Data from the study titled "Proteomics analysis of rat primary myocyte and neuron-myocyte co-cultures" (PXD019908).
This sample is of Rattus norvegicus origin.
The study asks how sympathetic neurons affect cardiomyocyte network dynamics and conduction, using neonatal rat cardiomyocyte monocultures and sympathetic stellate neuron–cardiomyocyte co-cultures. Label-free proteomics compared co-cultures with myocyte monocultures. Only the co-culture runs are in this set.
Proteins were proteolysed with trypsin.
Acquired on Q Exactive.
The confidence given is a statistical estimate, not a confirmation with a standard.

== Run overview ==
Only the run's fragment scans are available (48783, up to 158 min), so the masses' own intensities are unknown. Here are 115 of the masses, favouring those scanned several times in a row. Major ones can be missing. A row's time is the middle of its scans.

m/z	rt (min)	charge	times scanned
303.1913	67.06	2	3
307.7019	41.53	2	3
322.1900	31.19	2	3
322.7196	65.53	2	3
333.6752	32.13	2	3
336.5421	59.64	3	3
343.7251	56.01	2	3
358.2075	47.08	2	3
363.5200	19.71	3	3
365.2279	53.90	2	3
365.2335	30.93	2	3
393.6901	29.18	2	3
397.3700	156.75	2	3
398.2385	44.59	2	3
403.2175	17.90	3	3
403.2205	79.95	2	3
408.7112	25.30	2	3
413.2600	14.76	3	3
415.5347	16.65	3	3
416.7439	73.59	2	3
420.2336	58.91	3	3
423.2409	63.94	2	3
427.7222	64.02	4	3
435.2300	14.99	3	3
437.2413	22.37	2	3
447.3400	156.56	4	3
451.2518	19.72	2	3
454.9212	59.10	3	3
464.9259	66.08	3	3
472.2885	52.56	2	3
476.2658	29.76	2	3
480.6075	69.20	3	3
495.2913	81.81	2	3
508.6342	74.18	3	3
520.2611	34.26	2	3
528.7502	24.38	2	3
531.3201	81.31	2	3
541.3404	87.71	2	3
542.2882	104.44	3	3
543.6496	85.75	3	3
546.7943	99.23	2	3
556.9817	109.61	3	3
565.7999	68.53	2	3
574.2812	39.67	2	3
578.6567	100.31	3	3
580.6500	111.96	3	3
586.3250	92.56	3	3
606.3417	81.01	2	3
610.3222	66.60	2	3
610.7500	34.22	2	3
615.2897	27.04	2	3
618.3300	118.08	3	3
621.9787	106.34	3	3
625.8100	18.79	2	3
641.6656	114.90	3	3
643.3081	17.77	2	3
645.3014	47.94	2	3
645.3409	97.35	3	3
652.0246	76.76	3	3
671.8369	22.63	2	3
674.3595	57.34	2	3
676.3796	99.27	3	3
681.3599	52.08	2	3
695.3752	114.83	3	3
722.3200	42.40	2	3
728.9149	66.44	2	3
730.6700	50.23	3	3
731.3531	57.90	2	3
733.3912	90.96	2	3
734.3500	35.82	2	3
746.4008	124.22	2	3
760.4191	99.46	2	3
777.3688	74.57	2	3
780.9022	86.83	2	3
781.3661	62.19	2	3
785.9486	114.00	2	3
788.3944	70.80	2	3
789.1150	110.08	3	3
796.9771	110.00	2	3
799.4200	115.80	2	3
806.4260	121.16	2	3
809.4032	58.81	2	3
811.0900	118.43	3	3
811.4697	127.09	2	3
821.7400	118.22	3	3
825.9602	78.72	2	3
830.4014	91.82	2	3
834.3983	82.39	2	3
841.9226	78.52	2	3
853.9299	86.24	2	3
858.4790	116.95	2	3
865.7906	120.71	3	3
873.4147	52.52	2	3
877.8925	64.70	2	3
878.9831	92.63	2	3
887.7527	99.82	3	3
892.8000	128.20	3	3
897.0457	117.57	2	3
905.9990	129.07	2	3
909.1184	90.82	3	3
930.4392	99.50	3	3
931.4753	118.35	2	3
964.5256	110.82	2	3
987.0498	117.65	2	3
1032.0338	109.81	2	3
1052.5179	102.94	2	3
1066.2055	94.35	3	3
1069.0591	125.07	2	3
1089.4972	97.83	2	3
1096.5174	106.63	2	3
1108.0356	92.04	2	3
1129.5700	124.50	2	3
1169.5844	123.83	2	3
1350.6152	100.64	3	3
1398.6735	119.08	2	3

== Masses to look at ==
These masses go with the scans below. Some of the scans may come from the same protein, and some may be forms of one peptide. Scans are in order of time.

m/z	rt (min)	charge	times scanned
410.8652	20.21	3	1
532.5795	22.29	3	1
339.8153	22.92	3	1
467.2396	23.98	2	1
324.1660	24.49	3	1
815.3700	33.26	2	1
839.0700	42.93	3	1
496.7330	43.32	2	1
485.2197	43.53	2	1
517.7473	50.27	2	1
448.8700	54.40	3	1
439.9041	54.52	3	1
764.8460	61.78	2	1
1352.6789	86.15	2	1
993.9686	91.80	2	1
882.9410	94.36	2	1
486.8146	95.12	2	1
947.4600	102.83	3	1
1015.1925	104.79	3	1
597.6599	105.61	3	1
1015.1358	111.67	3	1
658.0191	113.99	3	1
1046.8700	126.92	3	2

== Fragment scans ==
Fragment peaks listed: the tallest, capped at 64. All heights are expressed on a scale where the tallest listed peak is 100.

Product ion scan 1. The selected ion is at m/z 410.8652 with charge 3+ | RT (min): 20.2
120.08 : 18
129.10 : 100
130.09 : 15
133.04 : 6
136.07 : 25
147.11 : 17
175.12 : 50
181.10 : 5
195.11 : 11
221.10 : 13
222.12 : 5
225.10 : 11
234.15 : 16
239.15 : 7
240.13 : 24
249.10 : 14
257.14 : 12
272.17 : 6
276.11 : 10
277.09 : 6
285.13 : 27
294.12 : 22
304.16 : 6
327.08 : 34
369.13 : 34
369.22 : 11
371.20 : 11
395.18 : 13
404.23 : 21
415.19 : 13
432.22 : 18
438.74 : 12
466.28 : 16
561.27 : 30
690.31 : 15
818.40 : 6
Candidates:
- HFQKEEQER [99%]
Ions assigned:
120.08 : 18 F immonium
129.10 : 100 ?
130.09 : 15 ?
133.04 : 6 ?
136.07 : 25 ?
147.11 : 17 ?
175.12 : 50 y1+
181.10 : 5 ?
195.11 : 11 ?
221.10 : 13 ?
222.12 : 5 ?
225.10 : 11 ?
234.15 : 16 ?
239.15 : 7 ?
240.13 : 24 ?
249.10 : 14 ?
257.14 : 12 a2+
272.17 : 6 ?
276.11 : 10 ?
277.09 : 6 ?
285.13 : 27 b2+
294.12 : 22 ?
304.16 : 6 y2+
327.08 : 34 ?
369.13 : 34 ?
369.22 : 11 ?
371.20 : 11 ?
395.18 : 13 b3-H2O+
404.23 : 21 ?
415.19 : 13 y3-NH3+
432.22 : 18 y3+
438.74 : 12 ?
466.28 : 16 ?
561.27 : 30 y4+
690.31 : 15 y5+
818.40 : 6 y6+

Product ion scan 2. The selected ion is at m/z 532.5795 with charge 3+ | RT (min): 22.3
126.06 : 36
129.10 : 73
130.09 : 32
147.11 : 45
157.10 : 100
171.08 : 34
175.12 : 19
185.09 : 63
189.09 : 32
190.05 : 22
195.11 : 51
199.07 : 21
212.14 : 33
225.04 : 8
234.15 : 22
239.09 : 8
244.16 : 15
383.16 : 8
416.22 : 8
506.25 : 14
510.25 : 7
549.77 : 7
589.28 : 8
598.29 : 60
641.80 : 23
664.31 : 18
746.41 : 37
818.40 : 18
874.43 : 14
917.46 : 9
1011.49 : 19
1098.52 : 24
Candidates:
- ESPSPSGPEDKNHSK [90%]
Ions assigned:
126.06 : 36 ?
129.10 : 73 y1-H2O+
130.09 : 32 y1-NH3+
147.11 : 45 y1+
157.10 : 100 ?
171.08 : 34 ?
175.12 : 19 ?
185.09 : 63 ?
189.09 : 32 a2+
190.05 : 22 ?
195.11 : 51 ?
199.07 : 21 b2-H2O+
212.14 : 33 ?
225.04 : 8 ?
234.15 : 22 y2+
239.09 : 8 ?
244.16 : 15 ?
383.16 : 8 b4-H2O+
416.22 : 8 ?
506.25 : 14 y9++
510.25 : 7 ?
549.77 : 7 y10++
589.28 : 8 y11-H2O++
598.29 : 60 y11++
641.80 : 23 y12++
664.31 : 18 ?
746.41 : 37 ?
818.40 : 18 ?
874.43 : 14 ?
917.46 : 9 ?
1011.49 : 19 y9+
1098.52 : 24 y10+

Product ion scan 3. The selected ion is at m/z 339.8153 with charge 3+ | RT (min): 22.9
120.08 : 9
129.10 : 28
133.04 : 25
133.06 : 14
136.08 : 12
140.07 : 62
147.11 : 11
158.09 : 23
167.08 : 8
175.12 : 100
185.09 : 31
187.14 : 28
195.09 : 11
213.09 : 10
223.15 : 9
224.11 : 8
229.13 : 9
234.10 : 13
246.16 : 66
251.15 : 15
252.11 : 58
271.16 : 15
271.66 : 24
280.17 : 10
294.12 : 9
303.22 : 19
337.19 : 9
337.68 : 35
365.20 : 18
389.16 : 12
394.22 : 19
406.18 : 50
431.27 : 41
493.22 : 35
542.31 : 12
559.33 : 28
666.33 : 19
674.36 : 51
Candidates:
- GGHLC(cam)SC(cam)AR [99%]
Ions assigned:
120.08 : 9 ?
129.10 : 28 ?
133.04 : 25 C(cam) immonium
133.06 : 14 ?
136.08 : 12 ?
140.07 : 62 ?
147.11 : 11 ?
158.09 : 23 y1-NH3+
167.08 : 8 ?
175.12 : 100 y1+
185.09 : 31 ?
187.14 : 28 ?
195.09 : 11 internal GH
213.09 : 10 ?
223.15 : 9 internal HL-CO
224.11 : 8 a3+
229.13 : 9 y2-NH3+
234.10 : 13 b3-H2O+
246.16 : 66 y2+
251.15 : 15 internal HL
252.11 : 58 b3+
271.16 : 15 ?
271.66 : 24 ?
280.17 : 10 ?
294.12 : 9 ?
303.22 : 19 ?
337.19 : 9 ?
337.68 : 35 ?
365.20 : 18 b4+
389.16 : 12 y3-NH3+
394.22 : 19 ?
406.18 : 50 y3+
431.27 : 41 ?
493.22 : 35 y4+
542.31 : 12 ?
559.33 : 28 ?
666.33 : 19 ?
674.36 : 51 ?

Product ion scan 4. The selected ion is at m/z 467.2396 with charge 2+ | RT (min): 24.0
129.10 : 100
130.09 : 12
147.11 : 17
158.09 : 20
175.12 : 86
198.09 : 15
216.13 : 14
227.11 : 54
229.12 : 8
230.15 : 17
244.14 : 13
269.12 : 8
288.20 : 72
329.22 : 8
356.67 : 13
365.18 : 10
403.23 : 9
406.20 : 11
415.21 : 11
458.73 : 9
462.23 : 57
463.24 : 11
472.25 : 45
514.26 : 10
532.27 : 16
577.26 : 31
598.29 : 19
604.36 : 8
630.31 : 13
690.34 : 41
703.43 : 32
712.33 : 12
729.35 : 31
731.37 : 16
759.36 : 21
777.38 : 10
Candidates:
- SRLDGTER [99%]
Ions assigned:
129.10 : 100 ?
130.09 : 12 ?
147.11 : 17 ?
158.09 : 20 y1-NH3+
175.12 : 86 y1+
198.09 : 15 ?
216.13 : 14 ?
227.11 : 54 b2-NH3+
229.12 : 8 internal LD
230.15 : 17 ?
244.14 : 13 b2+
269.12 : 8 ?
288.20 : 72 ?
329.22 : 8 ?
356.67 : 13 ?
365.18 : 10 ?
403.23 : 9 ?
406.20 : 11 ?
415.21 : 11 y7-NH3++
458.73 : 9 parent-NH3++
462.23 : 57 y4+
463.24 : 11 ?
472.25 : 45 b4+
514.26 : 10 ?
532.27 : 16 ?
577.26 : 31 y5+
598.29 : 19 ?
604.36 : 8 ?
630.31 : 13 b6+
690.34 : 41 y6+
703.43 : 32 ?
712.33 : 12 ?
729.35 : 31 ?
731.37 : 16 ?
759.36 : 21 b7+
777.38 : 10 ?

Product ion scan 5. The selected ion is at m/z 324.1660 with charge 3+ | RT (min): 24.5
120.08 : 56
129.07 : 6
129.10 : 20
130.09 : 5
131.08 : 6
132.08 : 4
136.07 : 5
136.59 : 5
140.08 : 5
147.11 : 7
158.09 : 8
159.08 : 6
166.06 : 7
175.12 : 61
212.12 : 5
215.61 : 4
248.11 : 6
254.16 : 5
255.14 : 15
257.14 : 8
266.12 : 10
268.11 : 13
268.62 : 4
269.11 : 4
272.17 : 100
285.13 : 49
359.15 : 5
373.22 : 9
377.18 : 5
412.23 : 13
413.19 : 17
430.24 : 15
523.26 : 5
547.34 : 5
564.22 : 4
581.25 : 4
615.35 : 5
Candidates:
- FHQQGTPR [99%]
Ions assigned:
120.08 : 56 F immonium
129.07 : 6 ?
129.10 : 20 ?
130.09 : 5 ?
131.08 : 6 internal GT-CO
132.08 : 4 ?
136.07 : 5 ?
136.59 : 5 y2++
140.08 : 5 ?
147.11 : 7 ?
158.09 : 8 y1-NH3+
159.08 : 6 internal GT
166.06 : 7 ?
175.12 : 61 y1+
212.12 : 5 ?
215.61 : 4 ?
248.11 : 6 ?
254.16 : 5 y2-H2O+
255.14 : 15 y2-NH3+
257.14 : 8 a2+
266.12 : 10 internal HQ
268.11 : 13 ?
268.62 : 4 ?
269.11 : 4 ?
272.17 : 100 y2+
285.13 : 49 b2+
359.15 : 5 ?
373.22 : 9 y3+
377.18 : 5 ?
412.23 : 13 y4-H2O+
413.19 : 17 b3+
430.24 : 15 y4+
523.26 : 5 ?
547.34 : 5 ?
564.22 : 4 ?
581.25 : 4 b5-NH3+
615.35 : 5 ?

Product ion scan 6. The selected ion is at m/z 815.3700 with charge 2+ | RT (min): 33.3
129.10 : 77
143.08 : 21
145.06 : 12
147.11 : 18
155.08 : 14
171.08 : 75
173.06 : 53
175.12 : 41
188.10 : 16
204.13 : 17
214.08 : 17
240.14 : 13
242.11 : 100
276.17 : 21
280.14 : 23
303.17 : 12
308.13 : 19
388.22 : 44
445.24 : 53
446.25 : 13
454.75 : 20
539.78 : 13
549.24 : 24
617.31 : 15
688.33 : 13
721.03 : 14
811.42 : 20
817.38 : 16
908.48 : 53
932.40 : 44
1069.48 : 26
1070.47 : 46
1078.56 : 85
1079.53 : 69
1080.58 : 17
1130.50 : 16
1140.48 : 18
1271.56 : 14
Candidates:
- ASTLDAHDEAGGAEQR isolated at M+2 [99%]
Ions assigned:
129.10 : 77 ?
143.08 : 21 ?
145.06 : 12 ?
147.11 : 18 ?
155.08 : 14 ?
171.08 : 75 ?
173.06 : 53 ?
175.12 : 41 y1+
188.10 : 16 ?
204.13 : 17 ?
214.08 : 17 ?
240.14 : 13 ?
242.11 : 100 b3-H2O+
276.17 : 21 ?
280.14 : 23 ?
303.17 : 12 y2+
308.13 : 19 ?
388.22 : 44 ?
445.24 : 53 ?
446.25 : 13 ?
454.75 : 20 ?
539.78 : 13 ?
549.24 : 24 ?
617.31 : 15 y6+
688.33 : 13 y7+
721.03 : 14 ?
811.42 : 20 ?
817.38 : 16 y8+
908.48 : 53 ?
932.40 : 44 y9+
1069.48 : 26 y10+
1070.47 : 46 y10+ iso1
1078.56 : 85 ?
1079.53 : 69 ?
1080.58 : 17 ?
1130.50 : 16 ?
1140.48 : 18 y11+
1271.56 : 14 ?

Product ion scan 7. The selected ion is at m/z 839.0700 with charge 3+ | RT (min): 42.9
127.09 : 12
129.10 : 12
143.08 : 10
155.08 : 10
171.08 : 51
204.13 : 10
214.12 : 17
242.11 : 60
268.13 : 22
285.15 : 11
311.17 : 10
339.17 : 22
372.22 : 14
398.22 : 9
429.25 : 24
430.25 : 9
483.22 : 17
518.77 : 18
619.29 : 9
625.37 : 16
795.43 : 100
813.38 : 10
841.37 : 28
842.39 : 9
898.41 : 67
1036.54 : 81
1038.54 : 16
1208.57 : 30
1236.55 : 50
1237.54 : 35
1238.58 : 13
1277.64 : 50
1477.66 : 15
Candidates: not identified

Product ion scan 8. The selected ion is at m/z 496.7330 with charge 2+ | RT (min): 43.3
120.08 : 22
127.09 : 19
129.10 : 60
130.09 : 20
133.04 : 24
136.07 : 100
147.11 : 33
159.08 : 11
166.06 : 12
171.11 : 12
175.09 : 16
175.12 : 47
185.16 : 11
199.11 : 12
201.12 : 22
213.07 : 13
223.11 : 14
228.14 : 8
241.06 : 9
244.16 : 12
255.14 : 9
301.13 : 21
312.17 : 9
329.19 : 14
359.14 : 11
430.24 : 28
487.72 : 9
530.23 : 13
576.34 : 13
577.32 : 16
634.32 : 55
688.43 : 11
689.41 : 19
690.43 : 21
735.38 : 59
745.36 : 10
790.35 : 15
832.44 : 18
Candidates:
- C(cam)PTGFTGPR [99%]
Ions assigned:
120.08 : 22 F immonium
127.09 : 19 ?
129.10 : 60 ?
130.09 : 20 ?
133.04 : 24 a1+
136.07 : 100 ?
147.11 : 33 ?
159.08 : 11 ?
166.06 : 12 ?
171.11 : 12 ?
175.09 : 16 ?
175.12 : 47 y1+
185.16 : 11 ?
199.11 : 12 ?
201.12 : 22 ?
213.07 : 13 ?
223.11 : 14 ?
228.14 : 8 ?
241.06 : 9 ?
244.16 : 12 ?
255.14 : 9 y2-NH3+
301.13 : 21 ?
312.17 : 9 y3-NH3+
329.19 : 14 y3+
359.14 : 11 b3+
430.24 : 28 y4+
487.72 : 9 parent-H2O++
530.23 : 13 ?
576.34 : 13 ?
577.32 : 16 y5+
634.32 : 55 y6+
688.43 : 11 ?
689.41 : 19 ?
690.43 : 21 ?
735.38 : 59 y7+
745.36 : 10 ?
790.35 : 15 ?
832.44 : 18 y8+

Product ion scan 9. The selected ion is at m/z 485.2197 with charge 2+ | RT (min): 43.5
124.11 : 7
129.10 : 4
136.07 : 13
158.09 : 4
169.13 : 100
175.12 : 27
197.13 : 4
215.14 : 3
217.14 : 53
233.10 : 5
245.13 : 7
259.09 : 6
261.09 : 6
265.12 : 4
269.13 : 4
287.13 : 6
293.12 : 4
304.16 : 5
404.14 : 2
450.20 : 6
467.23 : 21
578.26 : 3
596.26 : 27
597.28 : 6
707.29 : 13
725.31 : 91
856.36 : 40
Candidates:
- LMEEYER [99%]
Ions assigned:
124.11 : 7 ?
129.10 : 4 ?
136.07 : 13 Y immonium
158.09 : 4 y1-NH3+
169.13 : 100 ?
175.12 : 27 y1+
197.13 : 4 ?
215.14 : 3 ?
217.14 : 53 a2+
233.10 : 5 internal ME-CO
245.13 : 7 b2+
259.09 : 6 internal EE
261.09 : 6 internal ME
265.12 : 4 internal EY-CO
269.13 : 4 ?
287.13 : 6 y2-NH3+
293.12 : 4 internal EY
304.16 : 5 y2+
404.14 : 2 ?
450.20 : 6 y3-NH3+
467.23 : 21 y3+
578.26 : 3 y4-H2O+
596.26 : 27 y4+
597.28 : 6 ?
707.29 : 13 y5-H2O+
725.31 : 91 y5+
856.36 : 40 y6+

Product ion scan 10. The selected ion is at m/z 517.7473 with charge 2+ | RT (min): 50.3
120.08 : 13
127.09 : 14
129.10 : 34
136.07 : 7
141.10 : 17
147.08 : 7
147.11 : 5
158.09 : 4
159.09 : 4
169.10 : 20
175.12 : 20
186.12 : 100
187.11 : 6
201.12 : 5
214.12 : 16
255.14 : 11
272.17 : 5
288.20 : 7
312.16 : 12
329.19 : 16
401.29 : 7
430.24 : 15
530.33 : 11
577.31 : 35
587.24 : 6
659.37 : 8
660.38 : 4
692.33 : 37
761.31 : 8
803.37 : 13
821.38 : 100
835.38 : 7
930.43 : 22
Candidates:
- NVEDFTGPR [99%]
Ions assigned:
120.08 : 13 F immonium
127.09 : 14 ?
129.10 : 34 ?
136.07 : 7 ?
141.10 : 17 ?
147.08 : 7 ?
147.11 : 5 ?
158.09 : 4 y1-NH3+
159.09 : 4 ?
169.10 : 20 ?
175.12 : 20 y1+
186.12 : 100 a2+
187.11 : 6 ?
201.12 : 5 ?
214.12 : 16 b2+
255.14 : 11 y2-NH3+
272.17 : 5 y2+
288.20 : 7 ?
312.16 : 12 y3-NH3+
329.19 : 16 y3+
401.29 : 7 ?
430.24 : 15 y4+
530.33 : 11 ?
577.31 : 35 y5+
587.24 : 6 b5-H2O+
659.37 : 8 ?
660.38 : 4 ?
692.33 : 37 y6+
761.31 : 8 ?
803.37 : 13 y7-H2O+
821.38 : 100 y7+
835.38 : 7 ?
930.43 : 22 ?

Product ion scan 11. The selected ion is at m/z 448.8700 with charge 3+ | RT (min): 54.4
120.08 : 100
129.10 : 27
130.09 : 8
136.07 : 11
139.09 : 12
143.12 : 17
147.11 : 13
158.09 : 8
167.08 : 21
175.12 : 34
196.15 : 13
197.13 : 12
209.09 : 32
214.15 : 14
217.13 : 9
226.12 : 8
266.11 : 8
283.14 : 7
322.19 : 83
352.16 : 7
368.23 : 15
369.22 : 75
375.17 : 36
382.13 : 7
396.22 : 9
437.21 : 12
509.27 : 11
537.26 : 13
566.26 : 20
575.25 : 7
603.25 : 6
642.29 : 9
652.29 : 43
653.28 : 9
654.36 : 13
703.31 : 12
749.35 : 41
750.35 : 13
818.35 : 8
Candidates:
- KN(-nh3)GLMDHEDFR [75%]
- something unlisted [25%]
Ions assigned:
120.08 : 100 F immonium
129.10 : 27 ?
130.09 : 8 ?
136.07 : 11 ?
139.09 : 12 ?
143.12 : 17 ?
147.11 : 13 ?
158.09 : 8 y1-NH3+
167.08 : 21 ?
175.12 : 34 y1+
196.15 : 13 ?
197.13 : 12 ?
209.09 : 32 b2-NH3+
214.15 : 14 ?
217.13 : 9 ?
226.12 : 8 b2+
266.11 : 8 b3-NH3+
283.14 : 7 b3+
322.19 : 83 y2+
352.16 : 7 y5++
368.23 : 15 a4+
369.22 : 75 ?
375.17 : 36 ?
382.13 : 7 internal DHE
396.22 : 9 b4+
437.21 : 12 y3+
509.27 : 11 ?
537.26 : 13 ?
566.26 : 20 y4+
575.25 : 7 ?
603.25 : 6 ?
642.29 : 9 b6+
652.29 : 43 ?
653.28 : 9 ?
654.36 : 13 ?
703.31 : 12 y5+
749.35 : 41 ?
750.35 : 13 ?
818.35 : 8 y6+

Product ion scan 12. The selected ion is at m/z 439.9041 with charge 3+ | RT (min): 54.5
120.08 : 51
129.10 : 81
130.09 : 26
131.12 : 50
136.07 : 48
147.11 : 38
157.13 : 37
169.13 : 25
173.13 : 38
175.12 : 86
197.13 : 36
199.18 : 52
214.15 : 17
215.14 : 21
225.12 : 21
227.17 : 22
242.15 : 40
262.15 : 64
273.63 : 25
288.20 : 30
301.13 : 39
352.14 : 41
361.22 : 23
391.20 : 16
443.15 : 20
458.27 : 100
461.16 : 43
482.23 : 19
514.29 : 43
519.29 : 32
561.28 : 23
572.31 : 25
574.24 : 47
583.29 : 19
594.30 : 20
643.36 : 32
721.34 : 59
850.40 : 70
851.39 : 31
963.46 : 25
Candidates:
- LQLLESDKESR [99%]
Ions assigned:
120.08 : 51 ?
129.10 : 81 ?
130.09 : 26 ?
131.12 : 50 ?
136.07 : 48 ?
147.11 : 38 ?
157.13 : 37 ?
169.13 : 25 ?
173.13 : 38 ?
175.12 : 86 y1+
197.13 : 36 ?
199.18 : 52 ?
214.15 : 17 a2+
215.14 : 21 ?
225.12 : 21 b2-NH3+
227.17 : 22 ?
242.15 : 40 b2+
262.15 : 64 y2+
273.63 : 25 ?
288.20 : 30 ?
301.13 : 39 ?
352.14 : 41 ?
361.22 : 23 ?
391.20 : 16 y3+
443.15 : 20 ?
458.27 : 100 ?
461.16 : 43 ?
482.23 : 19 y8++
514.29 : 43 ?
519.29 : 32 y4+
561.28 : 23 ?
572.31 : 25 ?
574.24 : 47 ?
583.29 : 19 ?
594.30 : 20 y10-NH3++
643.36 : 32 ?
721.34 : 59 y6+
850.40 : 70 y7+
851.39 : 31 ?
963.46 : 25 y8+

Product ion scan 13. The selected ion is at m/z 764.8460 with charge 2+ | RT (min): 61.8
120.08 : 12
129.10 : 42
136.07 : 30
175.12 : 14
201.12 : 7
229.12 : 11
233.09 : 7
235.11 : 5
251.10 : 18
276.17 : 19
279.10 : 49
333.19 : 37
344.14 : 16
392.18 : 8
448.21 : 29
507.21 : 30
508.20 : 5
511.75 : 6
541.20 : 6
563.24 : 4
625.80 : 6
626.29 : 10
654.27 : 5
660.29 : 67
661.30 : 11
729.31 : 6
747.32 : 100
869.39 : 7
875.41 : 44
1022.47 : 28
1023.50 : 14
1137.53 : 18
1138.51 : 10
Candidates:
- YDLDFKSPDDASR [99%]
Ions assigned:
120.08 : 12 F immonium
129.10 : 42 ?
136.07 : 30 Y immonium
175.12 : 14 y1+
201.12 : 7 internal DL-CO
229.12 : 11 internal DL
233.09 : 7 ?
235.11 : 5 ?
251.10 : 18 a2+
276.17 : 19 internal FK
279.10 : 49 b2+
333.19 : 37 y3+
344.14 : 16 internal DLD
392.18 : 8 b3+
448.21 : 29 y4+
507.21 : 30 b4+
508.20 : 5 ?
511.75 : 6 y9++
541.20 : 6 ?
563.24 : 4 y5+
625.80 : 6 y11++
626.29 : 10 ?
654.27 : 5 b5+
660.29 : 67 y6+
661.30 : 11 ?
729.31 : 6 y7-H2O+
747.32 : 100 y7+
869.39 : 7 b7+
875.41 : 44 y8+
1022.47 : 28 y9+
1023.50 : 14 ?
1137.53 : 18 y10+
1138.51 : 10 ?

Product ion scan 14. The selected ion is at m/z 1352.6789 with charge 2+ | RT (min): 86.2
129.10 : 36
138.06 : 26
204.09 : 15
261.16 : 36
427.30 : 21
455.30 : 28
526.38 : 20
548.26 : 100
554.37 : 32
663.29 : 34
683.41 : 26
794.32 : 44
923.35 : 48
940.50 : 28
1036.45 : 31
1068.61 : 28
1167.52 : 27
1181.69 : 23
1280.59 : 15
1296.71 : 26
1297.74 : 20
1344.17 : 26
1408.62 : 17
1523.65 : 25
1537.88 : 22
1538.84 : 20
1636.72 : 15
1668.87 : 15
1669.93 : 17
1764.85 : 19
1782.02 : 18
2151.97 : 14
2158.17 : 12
Candidates:
- KLNVVEQEKIDQLMIEMDGTENK [99%]
Ions assigned:
129.10 : 36 y1-H2O+
138.06 : 26 ?
204.09 : 15 ?
261.16 : 36 y2+
427.30 : 21 ?
455.30 : 28 b4+
526.38 : 20 ?
548.26 : 100 y5+
554.37 : 32 b5+
663.29 : 34 y6+
683.41 : 26 b6+
794.32 : 44 y7+
923.35 : 48 ?
940.50 : 28 b8+
1036.45 : 31 y9+
1068.61 : 28 b9+
1167.52 : 27 y10+
1181.69 : 23 b10+
1280.59 : 15 y11+
1296.71 : 26 b11+
1297.74 : 20 ?
1344.17 : 26 parent-NH3++
1408.62 : 17 y12+
1523.65 : 25 y13+
1537.88 : 22 b13+
1538.84 : 20 ?
1636.72 : 15 y14+
1668.87 : 15 b14+
1669.93 : 17 ?
1764.85 : 19 y15+
1782.02 : 18 b15+
2151.97 : 14 ?
2158.17 : 12 ?

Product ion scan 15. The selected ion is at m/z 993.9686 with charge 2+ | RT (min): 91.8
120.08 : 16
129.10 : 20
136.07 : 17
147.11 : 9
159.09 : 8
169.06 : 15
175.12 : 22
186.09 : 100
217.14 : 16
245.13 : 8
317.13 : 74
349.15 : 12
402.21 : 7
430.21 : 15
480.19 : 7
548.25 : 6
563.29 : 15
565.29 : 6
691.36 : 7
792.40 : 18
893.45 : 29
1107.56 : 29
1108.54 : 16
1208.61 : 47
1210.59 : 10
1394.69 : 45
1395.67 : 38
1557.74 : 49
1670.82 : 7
Candidates:
- GQMIYWTDVTTQGSMIR [99%]
Ions assigned:
120.08 : 16 ?
129.10 : 20 ?
136.07 : 17 Y immonium
147.11 : 9 ?
159.09 : 8 W immonium
169.06 : 15 b2-NH3+
175.12 : 22 y1+
186.09 : 100 b2+
217.14 : 16 internal MI-CO
245.13 : 8 internal MI
317.13 : 74 b3+
349.15 : 12 ?
402.21 : 7 y3-NH3+
430.21 : 15 b4+
480.19 : 7 ?
548.25 : 6 ?
563.29 : 15 y5+
565.29 : 6 ?
691.36 : 7 y6+
792.40 : 18 y7+
893.45 : 29 y8+
1107.56 : 29 y10+
1108.54 : 16 ?
1208.61 : 47 y11+
1210.59 : 10 ?
1394.69 : 45 y12+
1395.67 : 38 ?
1557.74 : 49 y13+
1670.82 : 7 y14+

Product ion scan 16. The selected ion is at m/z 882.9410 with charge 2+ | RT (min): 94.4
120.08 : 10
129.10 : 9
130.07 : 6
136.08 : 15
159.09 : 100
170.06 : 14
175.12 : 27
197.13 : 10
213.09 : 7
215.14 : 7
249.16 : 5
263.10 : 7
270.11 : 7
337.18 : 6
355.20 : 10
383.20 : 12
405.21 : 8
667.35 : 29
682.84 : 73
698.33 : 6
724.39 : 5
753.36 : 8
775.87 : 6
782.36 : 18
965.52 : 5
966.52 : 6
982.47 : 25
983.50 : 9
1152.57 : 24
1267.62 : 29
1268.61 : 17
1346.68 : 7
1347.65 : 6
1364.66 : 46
Candidates:
- ITWPN(deam)GLTVDYVTER [99%]
Ions assigned:
120.08 : 10 ?
129.10 : 9 ?
130.07 : 6 ?
136.08 : 15 Y immonium
159.09 : 100 W immonium
170.06 : 14 ?
175.12 : 27 y1+
197.13 : 10 b2-H2O+
213.09 : 7 internal PN(deam)
215.14 : 7 b2+
249.16 : 5 ?
263.10 : 7 ?
270.11 : 7 internal PN(deam)G
337.18 : 6 ?
355.20 : 10 ?
383.20 : 12 b3-H2O+
405.21 : 8 y3+
667.35 : 29 y5+
682.84 : 73 y12++
698.33 : 6 ?
724.39 : 5 ?
753.36 : 8 ?
775.87 : 6 y13++
782.36 : 18 y6+
965.52 : 5 b9-H2O+
966.52 : 6 ?
982.47 : 25 y8+
983.50 : 9 ?
1152.57 : 24 y10+
1267.62 : 29 y11+
1268.61 : 17 ?
1346.68 : 7 ?
1347.65 : 6 y12-NH3+
1364.66 : 46 y12+

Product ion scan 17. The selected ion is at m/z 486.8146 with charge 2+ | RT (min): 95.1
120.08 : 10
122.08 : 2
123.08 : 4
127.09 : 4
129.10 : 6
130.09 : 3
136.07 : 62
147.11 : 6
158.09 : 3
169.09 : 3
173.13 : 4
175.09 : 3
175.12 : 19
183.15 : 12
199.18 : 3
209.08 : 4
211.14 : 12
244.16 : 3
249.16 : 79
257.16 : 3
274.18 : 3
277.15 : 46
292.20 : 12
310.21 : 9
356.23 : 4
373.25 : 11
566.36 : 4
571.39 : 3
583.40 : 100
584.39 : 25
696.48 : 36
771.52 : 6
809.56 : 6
Candidates:
- YLLPIVVR [99%]
Ions assigned:
120.08 : 10 ?
122.08 : 2 ?
123.08 : 4 ?
127.09 : 4 ?
129.10 : 6 ?
130.09 : 3 ?
136.07 : 62 Y immonium
147.11 : 6 ?
158.09 : 3 y1-NH3+
169.09 : 3 ?
173.13 : 4 ?
175.09 : 3 ?
175.12 : 19 y1+
183.15 : 12 internal LP-CO
199.18 : 3 ?
209.08 : 4 ?
211.14 : 12 internal LP
244.16 : 3 ?
249.16 : 79 a2+
257.16 : 3 y2-NH3+
274.18 : 3 y2+
277.15 : 46 b2+
292.20 : 12 y5++
310.21 : 9 internal PIV
356.23 : 4 y3-NH3+
373.25 : 11 y3+
566.36 : 4 y5-NH3+
571.39 : 3 ?
583.40 : 100 y5+
584.39 : 25 ?
696.48 : 36 y6+
771.52 : 6 ?
809.56 : 6 y7+

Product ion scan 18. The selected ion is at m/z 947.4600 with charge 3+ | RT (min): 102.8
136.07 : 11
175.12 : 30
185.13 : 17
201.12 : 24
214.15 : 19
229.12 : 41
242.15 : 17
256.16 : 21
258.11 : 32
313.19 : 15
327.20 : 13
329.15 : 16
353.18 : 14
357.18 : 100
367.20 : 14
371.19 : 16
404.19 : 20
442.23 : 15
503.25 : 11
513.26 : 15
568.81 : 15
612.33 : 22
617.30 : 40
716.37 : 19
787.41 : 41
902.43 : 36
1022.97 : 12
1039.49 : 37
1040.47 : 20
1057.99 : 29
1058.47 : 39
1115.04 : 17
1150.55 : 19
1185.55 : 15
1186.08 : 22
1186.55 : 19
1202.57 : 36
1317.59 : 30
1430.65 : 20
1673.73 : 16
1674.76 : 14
Candidates:
- VEQIAAIAQELN(deam)ELDYHDAVNVNDR [80%]
- VEQIAAIAQ(deam)ELNELDYHDAVNVNDR [15%]
The peaks do not settle the modification site.
Ions assigned (top candidate):
136.07 : 11 Y immonium
175.12 : 30 y1+
185.13 : 17 internal IA
201.12 : 24 a2+
214.15 : 19 internal QI-CO
229.12 : 41 b2+
242.15 : 17 internal QI
256.16 : 21 internal IAA
258.11 : 32 internal EQ
313.19 : 15 internal QIA
327.20 : 13 internal AAIA
329.15 : 16 internal AQE
353.18 : 14 ?
357.18 : 100 b3+
367.20 : 14 ?
371.19 : 16 internal EQI
404.19 : 20 y3+
442.23 : 15 ?
503.25 : 11 y4+
513.26 : 15 ?
568.81 : 15 ?
612.33 : 22 b6+
617.30 : 40 y5+
716.37 : 19 y6+
787.41 : 41 y7+
902.43 : 36 y8+
1022.97 : 12 y17++
1039.49 : 37 y9+
1040.47 : 20 ?
1057.99 : 29 ?
1058.47 : 39 y18++
1115.04 : 17 y19++
1150.55 : 19 y20++
1185.55 : 15 y10-NH3+
1186.08 : 22 y21++
1186.55 : 19 y10-NH3+ iso1
1202.57 : 36 y10+
1317.59 : 30 y11+
1430.65 : 20 y12+
1673.73 : 16 ?
1674.76 : 14 y14+

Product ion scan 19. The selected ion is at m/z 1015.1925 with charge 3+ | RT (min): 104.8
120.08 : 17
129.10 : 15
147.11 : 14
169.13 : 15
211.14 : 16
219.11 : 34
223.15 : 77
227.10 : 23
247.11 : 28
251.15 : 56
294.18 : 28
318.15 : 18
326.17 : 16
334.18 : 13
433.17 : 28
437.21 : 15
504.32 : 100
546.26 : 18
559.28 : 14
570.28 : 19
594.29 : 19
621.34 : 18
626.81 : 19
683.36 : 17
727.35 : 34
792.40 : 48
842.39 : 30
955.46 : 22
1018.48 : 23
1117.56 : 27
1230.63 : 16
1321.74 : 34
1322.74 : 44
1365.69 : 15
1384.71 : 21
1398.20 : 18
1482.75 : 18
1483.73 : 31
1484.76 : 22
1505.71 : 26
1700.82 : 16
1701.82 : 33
Candidates: no peptide assigned

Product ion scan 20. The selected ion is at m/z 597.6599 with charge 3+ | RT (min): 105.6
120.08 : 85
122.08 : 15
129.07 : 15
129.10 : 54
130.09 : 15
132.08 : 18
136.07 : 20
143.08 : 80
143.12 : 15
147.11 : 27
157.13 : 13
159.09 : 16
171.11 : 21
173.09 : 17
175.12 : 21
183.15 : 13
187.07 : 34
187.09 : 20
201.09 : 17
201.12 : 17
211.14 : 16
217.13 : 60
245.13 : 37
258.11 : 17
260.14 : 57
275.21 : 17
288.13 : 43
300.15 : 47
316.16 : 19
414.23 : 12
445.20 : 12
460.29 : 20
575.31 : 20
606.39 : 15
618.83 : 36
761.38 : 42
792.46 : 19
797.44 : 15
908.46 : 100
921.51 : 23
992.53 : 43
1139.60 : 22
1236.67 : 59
Candidates:
- AAEGLLPFAEADAFLKK [99%]
Ions assigned:
120.08 : 85 F immonium
122.08 : 15 ?
129.07 : 15 ?
129.10 : 54 y1-H2O+
130.09 : 15 y1-NH3+
132.08 : 18 ?
136.07 : 20 ?
143.08 : 80 b2+
143.12 : 15 ?
147.11 : 27 y1+
157.13 : 13 ?
159.09 : 16 ?
171.11 : 21 ?
173.09 : 17 ?
175.12 : 21 ?
183.15 : 13 ?
187.07 : 34 ?
187.09 : 20 ?
201.09 : 17 ?
201.12 : 17 ?
211.14 : 16 ?
217.13 : 60 ?
245.13 : 37 ?
258.11 : 17 internal AEG
260.14 : 57 ?
275.21 : 17 y2+
288.13 : 43 ?
300.15 : 47 internal EGL
316.16 : 19 internal PFA
414.23 : 12 ?
445.20 : 12 ?
460.29 : 20 internal AFLK
575.31 : 20 ?
606.39 : 15 y5+
618.83 : 36 y11++
761.38 : 42 ?
792.46 : 19 y7+
797.44 : 15 ?
908.46 : 100 ?
921.51 : 23 y8+
992.53 : 43 y9+
1139.60 : 22 y10+
1236.67 : 59 y11+

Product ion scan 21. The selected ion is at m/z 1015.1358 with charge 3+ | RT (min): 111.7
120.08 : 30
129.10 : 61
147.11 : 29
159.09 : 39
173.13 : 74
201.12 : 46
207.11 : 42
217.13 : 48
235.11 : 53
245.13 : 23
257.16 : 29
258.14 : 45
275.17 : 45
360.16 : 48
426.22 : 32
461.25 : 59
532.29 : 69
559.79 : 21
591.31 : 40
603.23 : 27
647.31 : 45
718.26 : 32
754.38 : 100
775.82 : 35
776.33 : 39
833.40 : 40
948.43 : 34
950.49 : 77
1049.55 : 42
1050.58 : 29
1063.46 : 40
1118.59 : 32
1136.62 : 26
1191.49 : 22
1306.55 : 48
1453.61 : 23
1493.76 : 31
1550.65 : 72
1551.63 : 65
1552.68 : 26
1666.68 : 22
Candidates:
- SFIKDYPVVSIEDPFDQDDWDAWQK [99%]
Ions assigned:
120.08 : 30 F immonium
129.10 : 61 y1-H2O+
147.11 : 29 y1+
159.09 : 39 W immonium
173.13 : 74 internal SI-CO
201.12 : 46 internal SI
207.11 : 42 a2+
217.13 : 48 internal PF-CO
235.11 : 53 b2+
245.13 : 23 internal PF
257.16 : 29 y2-H2O+
258.14 : 45 y2-NH3+
275.17 : 45 y2+
360.16 : 48 internal DPF
426.22 : 32 b7++
461.25 : 59 y3+
532.29 : 69 y4+
559.79 : 21 b10-H2O++
591.31 : 40 b5+
603.23 : 27 ?
647.31 : 45 y5+
718.26 : 32 internal PFDQDD
754.38 : 100 b6+
775.82 : 35 y12++
776.33 : 39 ?
833.40 : 40 y6+
948.43 : 34 y7+
950.49 : 77 b8+
1049.55 : 42 b9+
1050.58 : 29 ?
1063.46 : 40 y8+
1118.59 : 32 b10-H2O+
1136.62 : 26 b10+
1191.49 : 22 y9+
1306.55 : 48 y10+
1453.61 : 23 y11+
1493.76 : 31 b13+
1550.65 : 72 y12+
1551.63 : 65 ?
1552.68 : 26 ?
1666.68 : 22 ?

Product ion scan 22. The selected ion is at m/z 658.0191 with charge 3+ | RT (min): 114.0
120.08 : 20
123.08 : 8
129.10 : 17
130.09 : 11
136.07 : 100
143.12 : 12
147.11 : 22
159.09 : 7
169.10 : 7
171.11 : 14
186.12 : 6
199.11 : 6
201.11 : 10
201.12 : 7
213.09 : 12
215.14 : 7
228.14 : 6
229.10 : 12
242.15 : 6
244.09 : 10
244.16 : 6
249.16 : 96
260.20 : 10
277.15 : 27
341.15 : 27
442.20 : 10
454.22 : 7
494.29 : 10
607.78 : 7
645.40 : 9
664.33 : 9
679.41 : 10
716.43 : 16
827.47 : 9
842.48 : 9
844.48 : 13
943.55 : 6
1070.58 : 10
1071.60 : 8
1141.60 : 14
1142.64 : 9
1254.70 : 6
Candidates:
- YITPDQLADLYK(cam)SFIK [90%]
Ions assigned:
120.08 : 20 F immonium
123.08 : 8 ?
129.10 : 17 y1-H2O+
130.09 : 11 y1-NH3+
136.07 : 100 Y immonium
143.12 : 12 ?
147.11 : 22 y1+
159.09 : 7 ?
169.10 : 7 ?
171.11 : 14 internal TP-CO
186.12 : 6 ?
199.11 : 6 internal TP
201.11 : 10 ?
201.12 : 7 ?
213.09 : 12 internal PD
215.14 : 7 internal IT
228.14 : 6 ?
229.10 : 12 ?
242.15 : 6 internal QL
244.09 : 10 internal DQ
244.16 : 6 ?
249.16 : 96 a2+
260.20 : 10 y2+
277.15 : 27 b2+
341.15 : 27 internal PDQ
442.20 : 10 ?
454.22 : 7 internal PDQL
494.29 : 10 y4+
607.78 : 7 ?
645.40 : 9 ?
664.33 : 9 ?
679.41 : 10 y5+
716.43 : 16 ?
827.47 : 9 ?
842.48 : 9 y6+
844.48 : 13 ?
943.55 : 6 ?
1070.58 : 10 y8+
1071.60 : 8 ?
1141.60 : 14 y9+
1142.64 : 9 ?
1254.70 : 6 y10+

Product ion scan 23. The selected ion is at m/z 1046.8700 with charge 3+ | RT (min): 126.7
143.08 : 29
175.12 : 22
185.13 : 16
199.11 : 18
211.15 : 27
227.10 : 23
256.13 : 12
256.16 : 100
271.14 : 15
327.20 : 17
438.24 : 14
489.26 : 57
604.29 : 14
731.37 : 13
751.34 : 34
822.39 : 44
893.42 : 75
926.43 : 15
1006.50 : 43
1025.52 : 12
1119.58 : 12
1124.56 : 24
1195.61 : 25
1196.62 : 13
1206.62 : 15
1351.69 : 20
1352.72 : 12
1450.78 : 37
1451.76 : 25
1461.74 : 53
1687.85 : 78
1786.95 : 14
Candidates: no confident match

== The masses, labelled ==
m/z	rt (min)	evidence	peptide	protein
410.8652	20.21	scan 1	HFQKEEQER	Map7d1
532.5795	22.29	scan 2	ESPSPSGPEDKNHSK	Map7d1
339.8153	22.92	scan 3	GGHLC(cam)SC(cam)AR	Lrp1
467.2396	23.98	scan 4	SRLDGTER	Lrp1
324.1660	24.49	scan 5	FHQQGTPR	Lmnb1
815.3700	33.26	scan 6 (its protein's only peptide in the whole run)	ASTLDAHDEAGGAEQR isolated at M+2	Ppp4r1 (rests on one peptide)
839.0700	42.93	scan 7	unknown	-
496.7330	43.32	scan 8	C(cam)PTGFTGPR	Lrp1
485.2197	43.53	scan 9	LMEEYER	Actn2
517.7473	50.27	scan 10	NVEDFTGPR	Signal peptidase complex subunit 3 (A6JPH3)
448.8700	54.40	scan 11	KN(-nh3)GLMDHEDFR (uncertain)	Actn2, if the peptide is right
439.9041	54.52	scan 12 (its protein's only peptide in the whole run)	LQLLESDKESR	Parp1 (rests on one peptide)
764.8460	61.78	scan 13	YDLDFKSPDDASR	Eno1
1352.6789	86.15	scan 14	KLNVVEQEKIDQLMIEMDGTENK	Eno1
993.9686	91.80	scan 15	GQMIYWTDVTTQGSMIR	Lrp1
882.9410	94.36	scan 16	ITWPN(deam)GLTVDYVTER	Lrp1
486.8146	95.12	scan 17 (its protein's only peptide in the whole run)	YLLPIVVR	Ppp4r1 (rests on one peptide)
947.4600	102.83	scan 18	VEQIAAIAQELN(deam)ELDYHDAVNVNDR (site uncertain)	Actn2
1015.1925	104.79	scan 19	unknown	-
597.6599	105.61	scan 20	AAEGLLPFAEADAFLKK	Map7d1
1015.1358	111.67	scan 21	SFIKDYPVVSIEDPFDQDDWDAWQK	Eno1
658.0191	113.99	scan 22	YITPDQLADLYK(cam)SFIK	Eno1
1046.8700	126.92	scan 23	unknown	-

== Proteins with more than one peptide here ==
- Scans 1, 2 and 20: 3 peptides of MAP7 domain-containing protein 1 (Map7d1, A0A8I5ZM56). These scans cover residues 516-530, 706-714 and 821-837 of its 849 residues.
- Scans 3, 4, 8, 15 and 16: 5 peptides of Prolow-density lipoprotein receptor-related protein 1 (Lrp1, G3V928). These scans cover residues 2037-2044, 3069-3085, 3189-3203, 3844-3852 and 4259-4267 of its 4545 residues.
- Scans 6 and 17: 2 peptides of Serine/threonine-protein phosphatase 4 regulatory subunit 1 (Ppp4r1, Q8VI02). These scans cover residues 131-138 and 533-548 of its 951 residues.
- Scans 9 and 18: 2 peptides of Actinin alpha 2 (Actn2, A0A8I6ARF4). These scans cover residues 356-362 and 532-556 of its 968 residues. Scan 11 may belong here too.
- Scans 13, 14, 21 and 22: 4 peptides of Alpha-enolase (Eno1, P04764). These scans cover residues 81-103 and 257-306 of its 434 residues.